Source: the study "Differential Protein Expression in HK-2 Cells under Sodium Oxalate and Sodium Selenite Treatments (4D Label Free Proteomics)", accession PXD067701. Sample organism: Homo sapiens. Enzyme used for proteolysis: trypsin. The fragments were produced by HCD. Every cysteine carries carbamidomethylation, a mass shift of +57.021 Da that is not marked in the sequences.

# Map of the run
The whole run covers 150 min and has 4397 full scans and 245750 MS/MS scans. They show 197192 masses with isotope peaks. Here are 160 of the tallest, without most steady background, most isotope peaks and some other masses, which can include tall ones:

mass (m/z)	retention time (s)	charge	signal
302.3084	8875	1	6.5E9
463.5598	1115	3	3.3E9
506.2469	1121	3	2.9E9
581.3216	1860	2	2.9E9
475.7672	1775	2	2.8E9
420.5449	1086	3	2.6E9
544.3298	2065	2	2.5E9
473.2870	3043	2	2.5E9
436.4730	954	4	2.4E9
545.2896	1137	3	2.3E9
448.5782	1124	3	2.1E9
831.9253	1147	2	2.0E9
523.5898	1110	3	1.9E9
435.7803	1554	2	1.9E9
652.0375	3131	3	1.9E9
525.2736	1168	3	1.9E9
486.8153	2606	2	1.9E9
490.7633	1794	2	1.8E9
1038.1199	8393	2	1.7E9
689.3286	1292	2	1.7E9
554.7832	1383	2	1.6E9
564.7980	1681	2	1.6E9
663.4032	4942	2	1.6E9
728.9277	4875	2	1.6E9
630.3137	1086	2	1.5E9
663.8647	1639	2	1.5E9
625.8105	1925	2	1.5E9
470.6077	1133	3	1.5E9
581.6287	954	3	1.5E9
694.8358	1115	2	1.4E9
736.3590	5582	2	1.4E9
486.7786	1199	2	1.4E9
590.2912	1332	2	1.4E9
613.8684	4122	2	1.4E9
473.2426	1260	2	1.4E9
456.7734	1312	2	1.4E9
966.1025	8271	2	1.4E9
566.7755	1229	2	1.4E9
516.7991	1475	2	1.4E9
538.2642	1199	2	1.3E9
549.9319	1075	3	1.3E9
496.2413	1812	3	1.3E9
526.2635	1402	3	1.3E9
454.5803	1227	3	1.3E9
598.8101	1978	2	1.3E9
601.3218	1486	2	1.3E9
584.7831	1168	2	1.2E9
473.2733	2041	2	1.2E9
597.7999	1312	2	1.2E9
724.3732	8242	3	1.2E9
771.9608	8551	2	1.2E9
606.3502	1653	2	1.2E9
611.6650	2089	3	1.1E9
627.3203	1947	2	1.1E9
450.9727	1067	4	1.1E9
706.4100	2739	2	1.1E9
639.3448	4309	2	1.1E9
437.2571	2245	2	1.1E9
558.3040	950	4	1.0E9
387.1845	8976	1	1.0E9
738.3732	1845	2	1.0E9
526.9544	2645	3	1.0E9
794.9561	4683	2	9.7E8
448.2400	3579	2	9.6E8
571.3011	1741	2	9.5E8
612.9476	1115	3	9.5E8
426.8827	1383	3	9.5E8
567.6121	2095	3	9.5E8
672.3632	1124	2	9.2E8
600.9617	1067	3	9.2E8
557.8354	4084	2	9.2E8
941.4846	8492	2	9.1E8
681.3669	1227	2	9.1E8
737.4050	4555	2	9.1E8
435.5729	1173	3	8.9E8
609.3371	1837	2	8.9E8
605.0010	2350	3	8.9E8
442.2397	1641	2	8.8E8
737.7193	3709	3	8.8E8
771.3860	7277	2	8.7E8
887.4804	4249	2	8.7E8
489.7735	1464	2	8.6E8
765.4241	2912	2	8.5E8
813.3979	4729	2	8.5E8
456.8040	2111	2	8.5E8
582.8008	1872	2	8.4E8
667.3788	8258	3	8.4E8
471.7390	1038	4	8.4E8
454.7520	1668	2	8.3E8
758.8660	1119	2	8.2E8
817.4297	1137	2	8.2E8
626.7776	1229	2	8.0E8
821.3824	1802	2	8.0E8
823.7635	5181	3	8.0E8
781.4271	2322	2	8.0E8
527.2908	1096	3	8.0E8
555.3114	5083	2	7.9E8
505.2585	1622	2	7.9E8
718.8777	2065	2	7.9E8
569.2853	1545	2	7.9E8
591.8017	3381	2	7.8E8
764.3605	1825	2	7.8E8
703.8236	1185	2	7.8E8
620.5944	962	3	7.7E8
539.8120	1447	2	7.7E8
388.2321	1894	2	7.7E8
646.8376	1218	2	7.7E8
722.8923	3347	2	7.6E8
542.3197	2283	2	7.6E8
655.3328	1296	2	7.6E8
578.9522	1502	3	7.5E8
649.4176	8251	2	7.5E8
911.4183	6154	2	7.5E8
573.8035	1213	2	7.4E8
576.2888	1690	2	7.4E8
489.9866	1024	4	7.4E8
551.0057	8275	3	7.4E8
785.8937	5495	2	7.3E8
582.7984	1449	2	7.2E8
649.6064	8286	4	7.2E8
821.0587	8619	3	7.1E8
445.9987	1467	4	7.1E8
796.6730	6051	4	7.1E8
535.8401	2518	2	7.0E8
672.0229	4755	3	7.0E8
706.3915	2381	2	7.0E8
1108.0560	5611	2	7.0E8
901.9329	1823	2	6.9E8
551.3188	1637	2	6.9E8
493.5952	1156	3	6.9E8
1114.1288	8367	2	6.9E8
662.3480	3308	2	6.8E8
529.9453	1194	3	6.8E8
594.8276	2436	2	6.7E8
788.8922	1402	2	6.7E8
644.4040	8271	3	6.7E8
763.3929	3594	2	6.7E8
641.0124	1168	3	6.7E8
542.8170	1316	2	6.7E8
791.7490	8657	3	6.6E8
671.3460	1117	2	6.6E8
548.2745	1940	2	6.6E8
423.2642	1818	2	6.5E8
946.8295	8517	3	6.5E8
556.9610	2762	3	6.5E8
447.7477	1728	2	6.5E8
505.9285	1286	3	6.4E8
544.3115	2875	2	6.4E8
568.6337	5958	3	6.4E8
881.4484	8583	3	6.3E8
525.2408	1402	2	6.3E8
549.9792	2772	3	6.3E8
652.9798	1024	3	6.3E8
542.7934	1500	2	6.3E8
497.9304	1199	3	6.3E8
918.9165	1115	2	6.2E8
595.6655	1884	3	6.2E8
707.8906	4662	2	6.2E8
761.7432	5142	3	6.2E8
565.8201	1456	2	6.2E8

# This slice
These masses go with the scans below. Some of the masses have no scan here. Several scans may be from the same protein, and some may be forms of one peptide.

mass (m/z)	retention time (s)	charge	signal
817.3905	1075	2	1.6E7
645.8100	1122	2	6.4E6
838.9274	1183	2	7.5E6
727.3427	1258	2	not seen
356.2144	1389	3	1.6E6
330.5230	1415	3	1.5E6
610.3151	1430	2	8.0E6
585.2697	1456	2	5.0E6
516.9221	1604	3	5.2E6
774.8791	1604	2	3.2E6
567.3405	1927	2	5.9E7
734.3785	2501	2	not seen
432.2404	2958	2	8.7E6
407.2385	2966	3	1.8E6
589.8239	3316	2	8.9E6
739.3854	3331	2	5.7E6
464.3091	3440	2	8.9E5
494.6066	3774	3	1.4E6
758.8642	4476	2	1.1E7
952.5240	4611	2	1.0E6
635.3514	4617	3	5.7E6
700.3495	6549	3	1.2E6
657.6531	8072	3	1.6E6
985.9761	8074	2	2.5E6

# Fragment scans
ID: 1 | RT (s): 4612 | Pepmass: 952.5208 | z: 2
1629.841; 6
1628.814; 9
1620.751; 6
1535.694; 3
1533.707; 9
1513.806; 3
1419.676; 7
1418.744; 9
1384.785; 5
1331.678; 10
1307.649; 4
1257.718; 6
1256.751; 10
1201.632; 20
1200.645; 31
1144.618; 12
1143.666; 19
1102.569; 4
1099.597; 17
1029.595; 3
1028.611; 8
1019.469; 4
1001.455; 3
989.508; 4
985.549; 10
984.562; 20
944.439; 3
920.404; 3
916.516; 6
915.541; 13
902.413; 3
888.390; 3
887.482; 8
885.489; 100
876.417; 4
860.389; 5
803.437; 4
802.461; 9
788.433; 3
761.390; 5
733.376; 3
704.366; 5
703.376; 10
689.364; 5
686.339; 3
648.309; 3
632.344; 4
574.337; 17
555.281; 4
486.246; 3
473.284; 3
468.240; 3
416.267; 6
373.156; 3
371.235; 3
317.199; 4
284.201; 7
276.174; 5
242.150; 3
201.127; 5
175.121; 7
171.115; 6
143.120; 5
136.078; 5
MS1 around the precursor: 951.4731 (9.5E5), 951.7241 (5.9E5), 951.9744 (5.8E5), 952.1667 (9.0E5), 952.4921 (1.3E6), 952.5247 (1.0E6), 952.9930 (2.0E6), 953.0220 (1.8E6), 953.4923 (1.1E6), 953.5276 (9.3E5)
Proposed sequence: FKDEQIDILVATDVAAR
Estimated confidence: near certain
Source protein: Probable ATP-dependent RNA helicase DDX27 (DDX27, Q96GQ7)
Matched peaks: 175.121 is y1, 276.174 is b2, 284.201 is internal-LVA, 317.199 is y3, 416.267 is y4, 486.246 is b8-18^2, 632.344 is y6, 648.309 is b5, 686.339 is y7-17, 703.376 is y7, 761.390 is b6, 802.461 is y8, 876.417 is b7, 915.541 is y9, 989.508 is b8, 1028.611 is y10, 1102.569 is b9, 1143.666 is y11, 1201.632 is b10, 1256.751 is y12, 1384.785 is y13, 1513.806 is y14

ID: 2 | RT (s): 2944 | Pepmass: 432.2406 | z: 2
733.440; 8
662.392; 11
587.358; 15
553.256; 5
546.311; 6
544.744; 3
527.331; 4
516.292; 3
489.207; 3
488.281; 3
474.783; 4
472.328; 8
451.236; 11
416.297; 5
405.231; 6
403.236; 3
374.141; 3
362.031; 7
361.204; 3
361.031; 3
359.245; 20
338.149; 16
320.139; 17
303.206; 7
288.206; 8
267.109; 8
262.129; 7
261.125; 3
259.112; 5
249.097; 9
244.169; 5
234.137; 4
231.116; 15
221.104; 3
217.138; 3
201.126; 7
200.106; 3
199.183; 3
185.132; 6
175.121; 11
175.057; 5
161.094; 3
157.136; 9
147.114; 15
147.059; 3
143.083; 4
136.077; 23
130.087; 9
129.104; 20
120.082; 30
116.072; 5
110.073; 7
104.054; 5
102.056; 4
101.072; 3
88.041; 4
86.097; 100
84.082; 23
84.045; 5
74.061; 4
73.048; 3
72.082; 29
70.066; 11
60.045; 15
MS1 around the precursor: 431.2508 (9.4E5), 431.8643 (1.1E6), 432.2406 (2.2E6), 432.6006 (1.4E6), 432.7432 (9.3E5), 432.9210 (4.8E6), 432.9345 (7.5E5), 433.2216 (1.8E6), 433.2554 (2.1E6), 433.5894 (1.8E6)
Proposed sequence: EFDLALR
Estimated confidence: very likely
Source protein: Probable ATP-dependent RNA helicase DDX27 (DDX27, Q96GQ7)
Matched peaks: 84.045 is imm(E-18), 86.097 is imm(L/I), 88.041 is imm(D), 102.056 is a1, 120.082 is imm(F), 175.121 is y1, 259.112 is b2-18, 288.206 is y2, 359.245 is y3, 374.141 is b3-18, 472.328 is y4, 587.358 is y5

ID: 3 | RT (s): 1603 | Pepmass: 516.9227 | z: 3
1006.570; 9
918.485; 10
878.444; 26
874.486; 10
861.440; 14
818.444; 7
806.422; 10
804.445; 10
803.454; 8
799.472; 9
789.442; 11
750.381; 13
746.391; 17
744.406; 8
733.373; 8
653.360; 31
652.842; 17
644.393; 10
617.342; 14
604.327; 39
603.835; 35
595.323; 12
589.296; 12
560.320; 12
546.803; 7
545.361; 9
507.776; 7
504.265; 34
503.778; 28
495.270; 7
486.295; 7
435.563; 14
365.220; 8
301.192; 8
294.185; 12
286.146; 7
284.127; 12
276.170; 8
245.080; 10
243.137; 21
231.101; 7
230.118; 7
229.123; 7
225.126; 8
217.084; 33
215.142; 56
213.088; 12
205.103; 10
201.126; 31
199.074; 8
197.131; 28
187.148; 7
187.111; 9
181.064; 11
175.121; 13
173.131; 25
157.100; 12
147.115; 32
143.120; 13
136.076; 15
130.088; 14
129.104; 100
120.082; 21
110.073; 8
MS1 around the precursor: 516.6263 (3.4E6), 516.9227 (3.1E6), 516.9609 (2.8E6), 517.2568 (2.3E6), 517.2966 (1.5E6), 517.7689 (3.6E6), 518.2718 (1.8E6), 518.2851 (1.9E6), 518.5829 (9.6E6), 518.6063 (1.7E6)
Proposed sequence: DEPDAFKELGTGNR
Estimated confidence: very likely
Source protein: Prolyl 4-hydroxylase subunit alpha-1 (P4HA1, P13674)
Matched peaks: 120.082 is imm(F), 175.121 is y1, 217.084 is a2, 245.080 is b2, 435.563 is y12^3, 546.803 is y10^2, 617.342 is y6, 652.842 is y12^2, 746.391 is y7, 874.486 is y8

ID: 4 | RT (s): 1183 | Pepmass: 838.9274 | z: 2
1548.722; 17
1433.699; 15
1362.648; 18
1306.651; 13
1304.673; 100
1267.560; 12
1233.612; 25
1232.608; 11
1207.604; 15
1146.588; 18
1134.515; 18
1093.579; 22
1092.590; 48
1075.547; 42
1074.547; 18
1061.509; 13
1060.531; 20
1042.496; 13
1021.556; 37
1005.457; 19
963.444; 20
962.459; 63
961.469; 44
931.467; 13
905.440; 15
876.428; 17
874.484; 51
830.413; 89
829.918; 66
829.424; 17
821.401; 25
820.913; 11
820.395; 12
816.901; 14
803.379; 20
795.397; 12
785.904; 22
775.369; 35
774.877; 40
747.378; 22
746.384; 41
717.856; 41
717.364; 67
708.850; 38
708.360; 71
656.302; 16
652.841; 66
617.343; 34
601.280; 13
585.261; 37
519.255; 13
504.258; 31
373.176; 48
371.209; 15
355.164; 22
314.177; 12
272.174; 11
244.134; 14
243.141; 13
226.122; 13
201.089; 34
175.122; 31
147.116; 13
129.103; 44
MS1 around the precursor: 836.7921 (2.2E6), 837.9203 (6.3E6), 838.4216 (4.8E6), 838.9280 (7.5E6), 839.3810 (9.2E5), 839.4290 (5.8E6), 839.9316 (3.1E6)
Against scan 3, the neutral mass is about 128.09 Da heavier. Recurring here: scan 3's y1, y6, y7, y8 and y12^2. Moved by the same mass: scan 3's b2 to 373.176 (b3 here).
Proposed sequence: KDEPDAFKELGTGNR
Estimated confidence: near certain
Source protein: Prolyl 4-hydroxylase subunit alpha-1 (P4HA1, P13674)
Matched peaks: 175.122 is y1, 226.122 is b2-18, 244.134 is b2, 355.164 is b3-18, 373.176 is b3, 504.258 is y5, 585.261 is b5, 617.343 is y6, 652.841 is y12^2, 656.302 is b6, 708.360 is y13-18^2, 708.850 is y13-17^2, 717.364 is y13^2, 746.384 is y7, 774.877 is y14^2, 829.918 is precursor-18^2, 830.413 is precursor-17^2, 874.484 is y8, 931.467 is b8, 1021.556 is y9, 1042.496 is b9-18, 1092.590 is y10, 1304.673 is y12

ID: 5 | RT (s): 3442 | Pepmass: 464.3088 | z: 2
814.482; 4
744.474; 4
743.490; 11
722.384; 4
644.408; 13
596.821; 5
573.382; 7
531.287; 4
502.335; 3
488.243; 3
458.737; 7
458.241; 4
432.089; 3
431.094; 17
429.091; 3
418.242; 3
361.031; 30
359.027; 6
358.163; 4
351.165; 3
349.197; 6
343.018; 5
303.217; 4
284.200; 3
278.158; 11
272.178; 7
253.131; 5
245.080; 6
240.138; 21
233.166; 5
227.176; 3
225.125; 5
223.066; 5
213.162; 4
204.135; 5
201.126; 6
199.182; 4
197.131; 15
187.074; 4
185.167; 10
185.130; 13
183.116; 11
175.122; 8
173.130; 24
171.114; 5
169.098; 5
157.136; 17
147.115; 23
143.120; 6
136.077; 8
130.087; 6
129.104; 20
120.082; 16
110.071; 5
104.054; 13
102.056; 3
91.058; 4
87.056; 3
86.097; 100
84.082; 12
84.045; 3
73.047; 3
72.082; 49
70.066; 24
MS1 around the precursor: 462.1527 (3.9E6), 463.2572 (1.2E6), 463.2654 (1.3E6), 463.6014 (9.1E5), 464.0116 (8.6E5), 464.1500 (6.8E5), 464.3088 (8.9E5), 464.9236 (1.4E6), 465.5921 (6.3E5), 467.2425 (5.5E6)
Proposed sequence: AIVAALLTR
Estimated confidence: toss-up
Source protein: Probable ATP-dependent RNA helicase DDX27 (DDX27, Q96GQ7), if the peptide is right
Matched peaks: 72.082 is imm(V), 86.097 is imm(L/I), 157.136 is a2, 175.122 is y1, 185.130 is b2, 284.200 is b3, 502.335 is y4, 573.382 is y5, 644.408 is y6, 743.490 is y7

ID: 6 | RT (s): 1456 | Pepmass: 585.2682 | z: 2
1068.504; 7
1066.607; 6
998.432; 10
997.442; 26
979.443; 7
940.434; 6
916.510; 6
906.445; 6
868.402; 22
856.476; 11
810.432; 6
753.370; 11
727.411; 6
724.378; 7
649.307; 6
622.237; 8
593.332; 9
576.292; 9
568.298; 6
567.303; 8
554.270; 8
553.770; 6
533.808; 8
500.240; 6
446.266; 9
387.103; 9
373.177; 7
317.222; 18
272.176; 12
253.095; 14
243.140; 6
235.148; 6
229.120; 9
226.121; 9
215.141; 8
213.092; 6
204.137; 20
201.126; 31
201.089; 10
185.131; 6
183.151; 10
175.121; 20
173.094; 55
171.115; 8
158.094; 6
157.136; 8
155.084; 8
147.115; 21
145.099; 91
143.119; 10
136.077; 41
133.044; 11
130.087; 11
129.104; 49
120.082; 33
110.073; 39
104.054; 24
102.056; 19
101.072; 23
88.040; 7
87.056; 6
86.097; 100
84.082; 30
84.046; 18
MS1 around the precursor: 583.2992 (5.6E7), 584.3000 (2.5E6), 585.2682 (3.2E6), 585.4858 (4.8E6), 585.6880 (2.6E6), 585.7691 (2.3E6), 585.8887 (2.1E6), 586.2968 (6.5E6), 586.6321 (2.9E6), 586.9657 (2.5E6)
Proposed sequence: TAEDCFELGK
Estimated confidence: near certain
Source protein: Prolyl 4-hydroxylase subunit alpha-1 (P4HA1, P13674)
Matched peaks: 84.046 is imm(E-18), 84.082 is imm(K-17), 86.097 is imm(L/I), 88.040 is imm(D), 102.056 is imm(E), 120.082 is imm(F), 129.104 is y1-18, 130.087 is y1-17, 133.044 is imm(C(cam)), 143.119 is internal-LG-28, 145.099 is a2, 147.115 is y1, 155.084 is b2-18, 171.115 is internal-LG, 173.094 is b2, 201.089 is internal-AE, 204.137 is y2, 317.222 is y3, 446.266 is y4, 593.332 is y5, 753.370 is y6, 868.402 is y7, 997.442 is y8

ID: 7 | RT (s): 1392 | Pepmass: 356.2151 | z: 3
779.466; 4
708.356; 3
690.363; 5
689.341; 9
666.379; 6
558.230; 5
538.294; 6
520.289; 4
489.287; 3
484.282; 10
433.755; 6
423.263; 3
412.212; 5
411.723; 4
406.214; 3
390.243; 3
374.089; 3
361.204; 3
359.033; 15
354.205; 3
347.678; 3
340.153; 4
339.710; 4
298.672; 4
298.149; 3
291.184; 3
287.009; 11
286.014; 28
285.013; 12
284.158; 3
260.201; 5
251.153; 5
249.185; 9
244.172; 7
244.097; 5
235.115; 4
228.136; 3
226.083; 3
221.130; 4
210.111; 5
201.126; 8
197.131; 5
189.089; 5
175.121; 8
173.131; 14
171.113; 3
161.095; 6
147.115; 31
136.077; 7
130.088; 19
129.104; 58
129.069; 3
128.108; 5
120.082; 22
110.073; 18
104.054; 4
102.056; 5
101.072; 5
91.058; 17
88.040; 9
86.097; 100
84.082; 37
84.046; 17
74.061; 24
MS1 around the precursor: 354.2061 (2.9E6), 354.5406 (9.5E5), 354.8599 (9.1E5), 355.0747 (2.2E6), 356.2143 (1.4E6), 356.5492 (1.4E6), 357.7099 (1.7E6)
Proposed sequence: VTSLKDYIK
Estimated confidence: near certain
Source protein: Prolyl 4-hydroxylase subunit alpha-1 (P4HA1, P13674)
Matched peaks: 74.061 is y1^2, 84.082 is imm(K-17), 86.097 is imm(L/I), 88.040 is imm(D), 129.104 is y1-18, 130.088 is y1-17, 136.077 is imm(Y), 147.115 is y1, 173.131 is a2, 201.126 is b2, 260.201 is y2, 390.243 is y6^2, 423.263 is y3, 433.755 is y7^2, 484.282 is y8^2, 520.289 is y4-18, 538.294 is y4, 666.379 is y5, 779.466 is y6

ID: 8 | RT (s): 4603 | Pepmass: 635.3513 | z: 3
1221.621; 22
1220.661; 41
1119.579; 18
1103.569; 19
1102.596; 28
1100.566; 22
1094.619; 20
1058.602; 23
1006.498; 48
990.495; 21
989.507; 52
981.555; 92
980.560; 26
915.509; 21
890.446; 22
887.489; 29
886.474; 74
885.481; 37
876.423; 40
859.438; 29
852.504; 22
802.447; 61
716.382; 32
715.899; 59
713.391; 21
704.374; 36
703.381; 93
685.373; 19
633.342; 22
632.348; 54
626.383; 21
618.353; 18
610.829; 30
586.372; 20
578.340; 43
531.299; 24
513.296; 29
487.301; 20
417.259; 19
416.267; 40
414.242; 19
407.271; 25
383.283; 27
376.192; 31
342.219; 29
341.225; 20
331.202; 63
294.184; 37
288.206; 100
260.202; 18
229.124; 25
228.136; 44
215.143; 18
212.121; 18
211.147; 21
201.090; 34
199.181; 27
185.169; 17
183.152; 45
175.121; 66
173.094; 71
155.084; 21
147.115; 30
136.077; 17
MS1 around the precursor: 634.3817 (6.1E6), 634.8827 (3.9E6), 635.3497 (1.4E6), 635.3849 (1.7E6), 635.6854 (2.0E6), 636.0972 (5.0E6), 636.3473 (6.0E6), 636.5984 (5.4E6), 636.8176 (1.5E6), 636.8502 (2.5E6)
The same neutral mass as scan 1, in a different charge state and at about the same time. The peaks in common include scan 1's b7, b8, y1, y4, y6, y7 and y8.
Proposed sequence: FKDEQIDILVATDVAAR
Estimated confidence: near certain
Source protein: Probable ATP-dependent RNA helicase DDX27 (DDX27, Q96GQ7)
Matched peaks: 175.121 is y1, 416.267 is y4, 531.299 is y5, 632.348 is y6, 685.373 is y7-18, 703.381 is y7, 802.447 is y8, 876.423 is b7, 989.507 is b8, 1102.596 is b9

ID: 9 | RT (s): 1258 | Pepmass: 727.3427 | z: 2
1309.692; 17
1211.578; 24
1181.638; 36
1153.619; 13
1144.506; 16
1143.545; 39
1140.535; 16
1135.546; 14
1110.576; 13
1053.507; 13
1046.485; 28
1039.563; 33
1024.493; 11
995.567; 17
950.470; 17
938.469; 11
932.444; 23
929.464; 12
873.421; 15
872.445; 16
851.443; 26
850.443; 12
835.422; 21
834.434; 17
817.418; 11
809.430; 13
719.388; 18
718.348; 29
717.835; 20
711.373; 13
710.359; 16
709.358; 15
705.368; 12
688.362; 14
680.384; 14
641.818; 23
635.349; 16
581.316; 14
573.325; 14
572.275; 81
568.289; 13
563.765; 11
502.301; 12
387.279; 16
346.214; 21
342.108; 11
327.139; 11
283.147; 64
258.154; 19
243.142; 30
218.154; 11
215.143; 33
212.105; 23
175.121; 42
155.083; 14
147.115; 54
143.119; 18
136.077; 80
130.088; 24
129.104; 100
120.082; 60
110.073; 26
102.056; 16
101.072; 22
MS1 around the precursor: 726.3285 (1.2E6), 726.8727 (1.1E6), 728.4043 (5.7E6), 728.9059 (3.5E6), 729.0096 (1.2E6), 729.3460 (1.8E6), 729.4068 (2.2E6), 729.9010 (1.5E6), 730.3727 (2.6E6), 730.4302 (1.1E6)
Proposed sequence: YFPNDEDQVGAAK
Estimated confidence: near certain
Source protein: Prolyl 4-hydroxylase subunit alpha-1 (P4HA1, P13674)
Matched peaks: 101.072 is imm(Q), 102.056 is imm(E), 120.082 is imm(F), 129.104 is y1-18, 130.088 is y1-17, 136.077 is imm(Y), 147.115 is y1, 218.154 is y2, 283.147 is a2, 346.214 is y4, 563.765 is y11-17^2, 572.275 is y11^2, 688.362 is y7, 718.348 is precursor-18^2, 817.418 is y8, 932.444 is y9, 1046.485 is y10, 1143.545 is y11

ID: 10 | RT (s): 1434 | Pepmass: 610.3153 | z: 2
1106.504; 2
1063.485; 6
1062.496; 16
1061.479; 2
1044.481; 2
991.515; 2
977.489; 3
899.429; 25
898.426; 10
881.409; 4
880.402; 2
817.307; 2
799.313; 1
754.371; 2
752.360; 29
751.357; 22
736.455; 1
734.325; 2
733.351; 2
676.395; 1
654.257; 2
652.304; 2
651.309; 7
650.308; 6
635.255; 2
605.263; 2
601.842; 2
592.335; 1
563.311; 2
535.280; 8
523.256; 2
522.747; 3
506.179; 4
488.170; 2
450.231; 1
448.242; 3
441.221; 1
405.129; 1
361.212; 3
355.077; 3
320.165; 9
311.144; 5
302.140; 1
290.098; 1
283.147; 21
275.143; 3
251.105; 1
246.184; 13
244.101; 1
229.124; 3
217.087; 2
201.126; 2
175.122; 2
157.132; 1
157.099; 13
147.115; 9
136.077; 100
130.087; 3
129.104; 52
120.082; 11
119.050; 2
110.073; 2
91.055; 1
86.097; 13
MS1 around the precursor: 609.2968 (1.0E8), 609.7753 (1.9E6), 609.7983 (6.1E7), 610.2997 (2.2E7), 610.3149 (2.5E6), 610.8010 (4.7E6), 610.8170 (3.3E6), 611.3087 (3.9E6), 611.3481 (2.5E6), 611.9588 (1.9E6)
Proposed sequence: LDEGEISTIDK
Estimated confidence: toss-up
Source protein: Prolyl 4-hydroxylase subunit alpha-1 (P4HA1, P13674), if the peptide is right
Matched peaks: 86.097 is imm(L/I), 129.104 is y1-18, 130.087 is y1-17, 147.115 is y1, 201.126 is a2, 563.311 is y5, 676.395 is y6, 1106.504 is y10

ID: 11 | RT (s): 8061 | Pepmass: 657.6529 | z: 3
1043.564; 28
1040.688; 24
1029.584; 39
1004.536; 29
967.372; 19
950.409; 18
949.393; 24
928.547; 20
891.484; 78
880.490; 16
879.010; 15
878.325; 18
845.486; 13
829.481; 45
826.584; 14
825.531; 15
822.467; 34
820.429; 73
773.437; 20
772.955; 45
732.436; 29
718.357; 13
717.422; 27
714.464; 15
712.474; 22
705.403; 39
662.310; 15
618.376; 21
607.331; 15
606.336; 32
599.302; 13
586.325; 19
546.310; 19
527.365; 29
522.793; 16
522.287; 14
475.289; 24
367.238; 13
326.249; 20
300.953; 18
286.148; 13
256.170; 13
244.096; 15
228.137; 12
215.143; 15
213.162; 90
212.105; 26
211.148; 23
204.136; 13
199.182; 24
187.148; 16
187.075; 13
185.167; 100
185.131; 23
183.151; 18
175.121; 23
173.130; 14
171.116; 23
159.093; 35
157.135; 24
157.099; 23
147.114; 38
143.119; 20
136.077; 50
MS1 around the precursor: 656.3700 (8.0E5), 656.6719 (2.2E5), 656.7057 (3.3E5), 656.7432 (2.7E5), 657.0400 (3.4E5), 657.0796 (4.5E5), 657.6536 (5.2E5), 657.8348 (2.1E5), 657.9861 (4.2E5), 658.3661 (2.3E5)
Proposed sequence: EGTYDGSWALADVMSQLK
Estimated confidence: very likely
Source protein: Probable ATP-dependent RNA helicase DDX27 (DDX27, Q96GQ7)
Matched peaks: 136.077 is imm(Y), 147.114 is y1, 159.093 is imm(W), 187.075 is b2, 256.170 is internal-ALA, 475.289 is y4, 606.336 is y5, 705.403 is y6, 820.429 is y7, 878.325 is b8-18, 891.484 is y8, 949.393 is b9-18, 967.372 is b9, 1004.536 is y9

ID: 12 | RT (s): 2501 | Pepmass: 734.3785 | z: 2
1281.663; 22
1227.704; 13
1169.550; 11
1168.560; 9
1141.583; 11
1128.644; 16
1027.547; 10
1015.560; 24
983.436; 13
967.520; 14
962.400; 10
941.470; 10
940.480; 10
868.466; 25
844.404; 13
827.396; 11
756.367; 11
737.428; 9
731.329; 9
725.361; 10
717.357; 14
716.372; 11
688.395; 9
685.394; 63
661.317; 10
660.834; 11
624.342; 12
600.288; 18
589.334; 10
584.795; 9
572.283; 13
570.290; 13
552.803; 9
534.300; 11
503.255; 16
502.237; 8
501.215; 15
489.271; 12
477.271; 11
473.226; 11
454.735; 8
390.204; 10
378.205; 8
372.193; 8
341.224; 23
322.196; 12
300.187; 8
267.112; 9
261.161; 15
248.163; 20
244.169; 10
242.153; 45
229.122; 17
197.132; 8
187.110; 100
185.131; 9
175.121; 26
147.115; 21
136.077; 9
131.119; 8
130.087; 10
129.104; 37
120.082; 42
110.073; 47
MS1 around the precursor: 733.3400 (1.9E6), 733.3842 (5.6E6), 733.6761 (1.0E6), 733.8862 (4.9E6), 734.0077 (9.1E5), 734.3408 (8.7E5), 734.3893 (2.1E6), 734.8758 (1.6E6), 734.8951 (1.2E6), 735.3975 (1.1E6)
Proposed sequence: FTDHVMLFTQTK
Estimated confidence: near certain
Source protein: Probable ATP-dependent RNA helicase DDX27 (DDX27, Q96GQ7)
Matched peaks: 110.073 is imm(H), 120.082 is imm(F), 129.104 is y1-18, 130.087 is y1-17, 147.115 is y1, 248.163 is y2, 477.271 is y4, 501.215 is b4, 552.803 is y9^2, 600.288 is b5, 624.342 is y5, 660.834 is y11^2, 661.317 is b11^2, 725.361 is precursor-18^2, 731.329 is b6, 737.428 is y6, 844.404 is b7, 868.466 is y7, 967.520 is y8

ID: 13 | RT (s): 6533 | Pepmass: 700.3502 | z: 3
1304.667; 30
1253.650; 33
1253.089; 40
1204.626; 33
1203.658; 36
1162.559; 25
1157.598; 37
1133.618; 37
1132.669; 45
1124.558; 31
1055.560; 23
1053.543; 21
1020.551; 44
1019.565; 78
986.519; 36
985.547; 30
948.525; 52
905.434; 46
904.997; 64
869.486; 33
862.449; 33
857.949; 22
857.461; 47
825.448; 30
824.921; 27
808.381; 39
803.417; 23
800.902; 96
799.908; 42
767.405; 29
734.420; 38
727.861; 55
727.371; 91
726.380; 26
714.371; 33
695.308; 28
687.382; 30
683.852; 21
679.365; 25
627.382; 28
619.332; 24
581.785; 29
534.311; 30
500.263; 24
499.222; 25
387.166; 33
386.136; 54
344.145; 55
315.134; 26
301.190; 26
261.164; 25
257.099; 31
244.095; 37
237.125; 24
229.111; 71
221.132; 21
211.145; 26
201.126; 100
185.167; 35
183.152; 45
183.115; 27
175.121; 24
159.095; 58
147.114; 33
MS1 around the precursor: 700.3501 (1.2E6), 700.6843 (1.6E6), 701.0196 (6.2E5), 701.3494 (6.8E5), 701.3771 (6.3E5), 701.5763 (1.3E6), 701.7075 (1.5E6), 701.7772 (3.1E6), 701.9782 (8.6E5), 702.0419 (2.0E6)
Compared with scan 11, this peptide measures about 128.09 Da heavier. Shared peaks include that scan's y1. Shifted by that mass: that scan's y5 to 734.420 (y6 here), y7 to 948.525 (y8 here), y8 to 1019.565 (y9 here).
Proposed sequence: EGTYDGSWALADVMSQLKK
Estimated confidence: very likely
Source protein: Probable ATP-dependent RNA helicase DDX27 (DDX27, Q96GQ7)
Matched peaks: 147.114 is y1, 159.095 is imm(W), 734.420 is y6, 767.405 is y14^2, 824.921 is y15^2, 948.525 is y8, 1019.565 is y9, 1203.658 is y11

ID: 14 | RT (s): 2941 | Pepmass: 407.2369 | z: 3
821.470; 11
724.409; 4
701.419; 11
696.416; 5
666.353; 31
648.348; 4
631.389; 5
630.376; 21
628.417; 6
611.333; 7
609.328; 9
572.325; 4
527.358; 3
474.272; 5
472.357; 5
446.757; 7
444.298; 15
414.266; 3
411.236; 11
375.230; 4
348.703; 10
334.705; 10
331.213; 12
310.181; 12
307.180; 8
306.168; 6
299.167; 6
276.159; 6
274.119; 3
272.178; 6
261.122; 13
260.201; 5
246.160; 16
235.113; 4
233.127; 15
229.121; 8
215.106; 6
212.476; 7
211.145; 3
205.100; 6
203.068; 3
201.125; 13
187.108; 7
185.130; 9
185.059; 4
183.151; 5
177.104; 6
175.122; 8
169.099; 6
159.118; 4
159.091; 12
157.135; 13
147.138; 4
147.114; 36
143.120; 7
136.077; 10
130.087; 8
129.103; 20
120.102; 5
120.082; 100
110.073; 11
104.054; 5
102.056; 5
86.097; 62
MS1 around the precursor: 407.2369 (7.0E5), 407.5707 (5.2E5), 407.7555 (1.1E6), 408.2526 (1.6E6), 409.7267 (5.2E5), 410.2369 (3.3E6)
Proposed sequence: VDLAPLHLDAR
Estimated confidence: near certain
Source protein: General transcription factor 3C polypeptide 3 (GTF3C3, Q9Y5Q9)
Matched peaks: 86.097 is imm(L/I), 110.073 is imm(H), 175.122 is y1, 187.108 is a2, 215.106 is b2, 229.121 is y4-17^2, 246.160 is y2, 306.168 is y5^2, 310.181 is b3-18, 411.236 is y7^2, 446.757 is y8^2, 474.272 is y4, 611.333 is y5, 724.409 is y6, 821.470 is y7

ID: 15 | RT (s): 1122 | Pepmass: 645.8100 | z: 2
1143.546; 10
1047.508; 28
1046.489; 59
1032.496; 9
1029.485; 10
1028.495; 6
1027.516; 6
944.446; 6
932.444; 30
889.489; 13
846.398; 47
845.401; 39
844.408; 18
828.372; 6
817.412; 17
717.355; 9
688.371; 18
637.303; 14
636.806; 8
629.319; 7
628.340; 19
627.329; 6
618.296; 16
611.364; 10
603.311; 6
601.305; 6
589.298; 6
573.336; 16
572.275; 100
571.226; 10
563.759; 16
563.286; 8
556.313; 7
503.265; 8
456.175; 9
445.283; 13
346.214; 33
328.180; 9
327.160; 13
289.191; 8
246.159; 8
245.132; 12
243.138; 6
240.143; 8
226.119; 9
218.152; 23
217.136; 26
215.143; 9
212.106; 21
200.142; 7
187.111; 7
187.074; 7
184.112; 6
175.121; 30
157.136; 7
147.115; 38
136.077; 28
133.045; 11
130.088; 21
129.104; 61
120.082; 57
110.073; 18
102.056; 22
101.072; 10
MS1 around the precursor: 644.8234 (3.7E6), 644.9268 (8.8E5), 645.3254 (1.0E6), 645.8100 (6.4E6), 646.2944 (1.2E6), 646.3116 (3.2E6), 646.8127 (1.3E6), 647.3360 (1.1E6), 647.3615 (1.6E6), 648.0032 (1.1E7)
Relative to scan 9, this peptide measures about 163.07 Da lighter. Recurring here: that scan's y2, y4, y7, y8, y9, y10, y11 and y11^2.
Proposed sequence: FPNDEDQVGAAK
Estimated confidence: near certain
Source protein: Prolyl 4-hydroxylase subunit alpha-1 (P4HA1, P13674)
Matched peaks: 101.072 is imm(Q), 102.056 is imm(E), 120.082 is imm(F), 129.104 is y1-18, 130.088 is y1-17, 147.115 is y1, 184.112 is internal-PN-28, 200.142 is y2-18, 212.106 is internal-PN, 217.136 is a2, 218.152 is y2, 245.132 is b2, 289.191 is y3, 346.214 is y4, 445.283 is y5, 456.175 is internal-PNDE, 556.313 is y6-17, 563.759 is y11-17^2, 572.275 is y11^2, 636.806 is precursor-18^2, 688.371 is y7, 817.412 is y8, 932.444 is y9, 1046.489 is y10, 1143.546 is y11

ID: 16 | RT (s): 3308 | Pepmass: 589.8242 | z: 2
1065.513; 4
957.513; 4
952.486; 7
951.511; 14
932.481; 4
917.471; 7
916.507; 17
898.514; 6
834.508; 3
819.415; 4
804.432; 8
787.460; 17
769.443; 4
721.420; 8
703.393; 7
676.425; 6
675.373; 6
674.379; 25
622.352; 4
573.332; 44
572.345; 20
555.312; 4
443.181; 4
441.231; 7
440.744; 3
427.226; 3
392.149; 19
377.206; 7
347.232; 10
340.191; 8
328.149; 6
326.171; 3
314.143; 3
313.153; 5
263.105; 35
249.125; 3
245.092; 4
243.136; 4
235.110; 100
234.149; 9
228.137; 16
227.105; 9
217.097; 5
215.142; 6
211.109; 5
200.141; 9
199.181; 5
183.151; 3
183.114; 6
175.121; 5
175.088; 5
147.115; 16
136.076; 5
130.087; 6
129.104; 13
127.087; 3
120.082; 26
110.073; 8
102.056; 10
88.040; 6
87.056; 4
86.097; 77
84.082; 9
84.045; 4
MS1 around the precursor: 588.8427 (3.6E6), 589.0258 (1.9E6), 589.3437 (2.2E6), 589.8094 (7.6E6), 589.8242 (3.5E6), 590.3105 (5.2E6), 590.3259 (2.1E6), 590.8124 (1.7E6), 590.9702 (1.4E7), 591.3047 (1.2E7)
Proposed sequence: INFTMPNTIK
Estimated confidence: near certain
Source protein: Probable ATP-dependent RNA helicase DDX27 (DDX27, Q96GQ7)
Matched peaks: 84.082 is imm(K-17), 86.097 is imm(L/I), 87.056 is imm(N), 120.082 is imm(F), 129.104 is y1-18, 130.087 is y1-17, 147.115 is y1, 200.141 is a2, 211.109 is b2-17, 228.137 is b2, 313.153 is internal-PNT, 555.312 is y5-17, 572.345 is y5, 703.393 is y6, 804.432 is y7, 951.511 is y8

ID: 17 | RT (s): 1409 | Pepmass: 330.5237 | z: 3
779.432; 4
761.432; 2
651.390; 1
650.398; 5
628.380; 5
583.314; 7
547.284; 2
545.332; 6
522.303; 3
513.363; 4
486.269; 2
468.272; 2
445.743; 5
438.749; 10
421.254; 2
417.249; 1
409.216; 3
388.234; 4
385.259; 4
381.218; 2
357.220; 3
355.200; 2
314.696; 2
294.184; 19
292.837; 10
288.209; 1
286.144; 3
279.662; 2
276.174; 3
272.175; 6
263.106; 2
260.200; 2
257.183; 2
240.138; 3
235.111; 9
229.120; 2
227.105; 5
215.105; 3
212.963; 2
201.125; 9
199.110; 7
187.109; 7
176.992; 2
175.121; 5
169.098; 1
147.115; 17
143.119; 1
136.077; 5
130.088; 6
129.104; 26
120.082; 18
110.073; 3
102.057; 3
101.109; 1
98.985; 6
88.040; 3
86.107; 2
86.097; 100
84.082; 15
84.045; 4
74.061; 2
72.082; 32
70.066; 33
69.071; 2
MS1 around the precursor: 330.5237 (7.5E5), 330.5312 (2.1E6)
Proposed sequence: VDFDKLPR
Estimated confidence: near certain
Source protein: E3 ubiquitin-protein ligase RNF213 (RNF213, Q63HN8)
Matched peaks: 70.066 is imm(P), 72.082 is imm(V), 84.082 is imm(K-17), 86.097 is imm(L/I), 88.040 is imm(D), 101.109 is imm(K), 120.082 is imm(F), 175.121 is y1, 187.109 is a2, 215.105 is b2, 235.111 is internal-DF-28, 257.183 is y4^2, 263.106 is internal-DF, 272.175 is y2, 314.696 is y5^2, 357.220 is internal-DKL, 385.259 is y3, 388.234 is y6^2, 445.743 is y7^2, 513.363 is y4, 628.380 is y5

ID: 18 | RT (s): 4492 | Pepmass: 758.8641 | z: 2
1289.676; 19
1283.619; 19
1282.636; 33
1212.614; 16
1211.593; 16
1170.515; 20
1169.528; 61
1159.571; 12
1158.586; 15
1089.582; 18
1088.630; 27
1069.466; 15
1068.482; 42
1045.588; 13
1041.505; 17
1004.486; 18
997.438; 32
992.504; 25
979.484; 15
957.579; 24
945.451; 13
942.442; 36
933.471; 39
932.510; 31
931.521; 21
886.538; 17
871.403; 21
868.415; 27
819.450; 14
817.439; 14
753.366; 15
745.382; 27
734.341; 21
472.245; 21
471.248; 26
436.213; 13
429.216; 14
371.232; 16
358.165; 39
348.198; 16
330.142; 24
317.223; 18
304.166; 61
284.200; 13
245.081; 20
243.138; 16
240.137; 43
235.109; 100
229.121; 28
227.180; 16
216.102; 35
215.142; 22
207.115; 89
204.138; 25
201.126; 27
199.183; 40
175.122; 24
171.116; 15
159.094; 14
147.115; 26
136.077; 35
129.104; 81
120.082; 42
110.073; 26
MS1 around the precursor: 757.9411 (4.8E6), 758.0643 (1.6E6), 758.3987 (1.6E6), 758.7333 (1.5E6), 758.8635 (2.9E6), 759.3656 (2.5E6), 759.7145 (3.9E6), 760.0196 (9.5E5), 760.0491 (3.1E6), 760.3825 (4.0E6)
Compared with scan 6, the neutral mass is about 347.19 Da heavier. Shared peaks include that scan's y1, y2, y3, y6 and y8.
Proposed sequence: SFLTAEDCFELGK
Estimated confidence: near certain
Source protein: Prolyl 4-hydroxylase subunit alpha-1 (P4HA1, P13674)
Matched peaks: 120.082 is imm(F), 129.104 is y1-18, 147.115 is y1, 204.138 is y2, 207.115 is a2, 235.109 is b2, 317.223 is y3, 348.198 is b3, 753.366 is y6, 997.438 is y8, 1068.482 is y9, 1169.528 is y10, 1282.636 is y11
Probable second peptide in the scan: SQNVMAAASIANIVK [z=2] - 216.102 is b2, 330.142 is b3, 429.216 is b4, 957.579 is y10, 1088.630 is y11

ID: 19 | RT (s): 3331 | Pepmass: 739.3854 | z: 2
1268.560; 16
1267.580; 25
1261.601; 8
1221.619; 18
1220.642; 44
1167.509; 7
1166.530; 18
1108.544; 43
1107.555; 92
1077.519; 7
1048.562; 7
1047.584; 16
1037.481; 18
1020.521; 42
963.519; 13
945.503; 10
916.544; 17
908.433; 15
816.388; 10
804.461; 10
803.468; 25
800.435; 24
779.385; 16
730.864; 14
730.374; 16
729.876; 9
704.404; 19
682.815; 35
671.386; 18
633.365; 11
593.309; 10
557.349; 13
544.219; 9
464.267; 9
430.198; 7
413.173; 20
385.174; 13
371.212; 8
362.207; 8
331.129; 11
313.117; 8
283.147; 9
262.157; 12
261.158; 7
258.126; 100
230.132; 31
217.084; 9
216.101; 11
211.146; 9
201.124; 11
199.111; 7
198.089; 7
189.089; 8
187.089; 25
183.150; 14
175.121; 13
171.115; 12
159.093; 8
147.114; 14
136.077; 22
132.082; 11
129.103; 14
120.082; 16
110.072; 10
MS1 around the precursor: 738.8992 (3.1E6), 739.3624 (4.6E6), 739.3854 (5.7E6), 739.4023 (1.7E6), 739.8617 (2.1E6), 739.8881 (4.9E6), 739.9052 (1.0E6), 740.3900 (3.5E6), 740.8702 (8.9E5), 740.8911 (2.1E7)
Proposed sequence: AWLSGYENPVVSR
Estimated confidence: near certain
Source protein: Prolyl 4-hydroxylase subunit alpha-1 (P4HA1, P13674)
Matched peaks: 136.077 is imm(Y), 159.093 is imm(W), 175.121 is y1, 230.132 is a2, 258.126 is b2, 262.157 is y2, 371.212 is b3, 557.349 is y5, 671.386 is y6, 730.374 is precursor-18^2, 730.864 is precursor-17^2, 800.435 is y7, 1020.521 is y9, 1107.555 is y10, 1220.642 is y11

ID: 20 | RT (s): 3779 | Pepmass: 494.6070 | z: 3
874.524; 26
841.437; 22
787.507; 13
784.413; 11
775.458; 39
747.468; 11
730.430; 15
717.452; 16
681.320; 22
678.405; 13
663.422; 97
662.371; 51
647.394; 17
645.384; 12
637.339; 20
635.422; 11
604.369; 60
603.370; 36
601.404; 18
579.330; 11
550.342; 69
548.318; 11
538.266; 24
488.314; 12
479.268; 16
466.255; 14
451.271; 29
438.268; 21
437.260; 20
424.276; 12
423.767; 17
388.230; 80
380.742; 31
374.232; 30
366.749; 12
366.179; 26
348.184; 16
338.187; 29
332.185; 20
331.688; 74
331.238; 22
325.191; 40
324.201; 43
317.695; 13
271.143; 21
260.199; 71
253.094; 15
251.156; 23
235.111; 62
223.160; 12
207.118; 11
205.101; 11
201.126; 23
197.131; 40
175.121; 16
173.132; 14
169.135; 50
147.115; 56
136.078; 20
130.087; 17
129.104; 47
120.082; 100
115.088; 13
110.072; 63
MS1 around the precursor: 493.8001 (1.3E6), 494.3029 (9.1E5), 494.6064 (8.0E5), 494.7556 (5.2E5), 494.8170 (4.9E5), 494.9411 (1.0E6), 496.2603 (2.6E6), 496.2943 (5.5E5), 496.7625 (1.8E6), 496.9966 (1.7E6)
Proposed sequence: HDIISDAEIEIVK
Estimated confidence: very likely
Source protein: Prolyl 4-hydroxylase subunit alpha-1 (P4HA1, P13674)
Matched peaks: 110.072 is imm(H), 129.104 is y1-18, 130.087 is y1-17, 147.115 is y1, 253.094 is b2, 338.187 is a3, 366.179 is b3, 451.271 is a4, 479.268 is b4, 488.314 is y4, 601.404 is y5, 681.320 is b6, 730.430 is y6

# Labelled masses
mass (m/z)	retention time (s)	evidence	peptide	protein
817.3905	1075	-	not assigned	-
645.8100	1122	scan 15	FPNDEDQVGAAK	P4HA1
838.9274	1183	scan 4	KDEPDAFKELGTGNR	P4HA1
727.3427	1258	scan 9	YFPNDEDQVGAAK	P4HA1
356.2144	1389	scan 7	VTSLKDYIK	P4HA1
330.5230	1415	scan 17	VDFDKLPR	RNF213
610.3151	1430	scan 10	LDEGEISTIDK (uncertain)	P4HA1, if the peptide is right
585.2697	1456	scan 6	TAEDCFELGK	P4HA1
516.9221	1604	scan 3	DEPDAFKELGTGNR	P4HA1
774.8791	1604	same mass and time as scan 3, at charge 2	DEPDAFKELGTGNR	P4HA1
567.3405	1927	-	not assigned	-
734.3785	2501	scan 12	FTDHVMLFTQTK	DDX27
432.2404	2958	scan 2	EFDLALR	DDX27
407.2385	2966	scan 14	VDLAPLHLDAR	GTF3C3
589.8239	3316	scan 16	INFTMPNTIK	DDX27
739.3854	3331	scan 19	AWLSGYENPVVSR	P4HA1
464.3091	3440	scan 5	AIVAALLTR (uncertain)	DDX27, if the peptide is right
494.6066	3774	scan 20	HDIISDAEIEIVK	P4HA1
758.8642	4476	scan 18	SFLTAEDCFELGK	P4HA1
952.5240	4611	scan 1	FKDEQIDILVATDVAAR	DDX27
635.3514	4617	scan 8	FKDEQIDILVATDVAAR	DDX27
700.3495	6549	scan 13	EGTYDGSWALADVMSQLKK	DDX27
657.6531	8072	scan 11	EGTYDGSWALADVMSQLK	DDX27
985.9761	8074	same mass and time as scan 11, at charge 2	EGTYDGSWALADVMSQLK	DDX27

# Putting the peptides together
- Scans 1, 2, 8, 11, 12, 13 and 16: 6 peptides of Probable ATP-dependent RNA helicase DDX27 (DDX27, Q96GQ7). These scans cover residues 61-79, 431-442, 478-494, 505-514 and 639-645 of its 765 residues. Scan 5 may belong here too.
- Scans 3, 4, 6, 7, 9, 15, 18, 19 and 20: 9 peptides of Prolyl 4-hydroxylase subunit alpha-1 (P4HA1, P13674). These scans cover residues 39-47, 120-132, 160-172, 341-353, 384-396 and 435-449 of its 534 residues. Scan 10 may belong here too.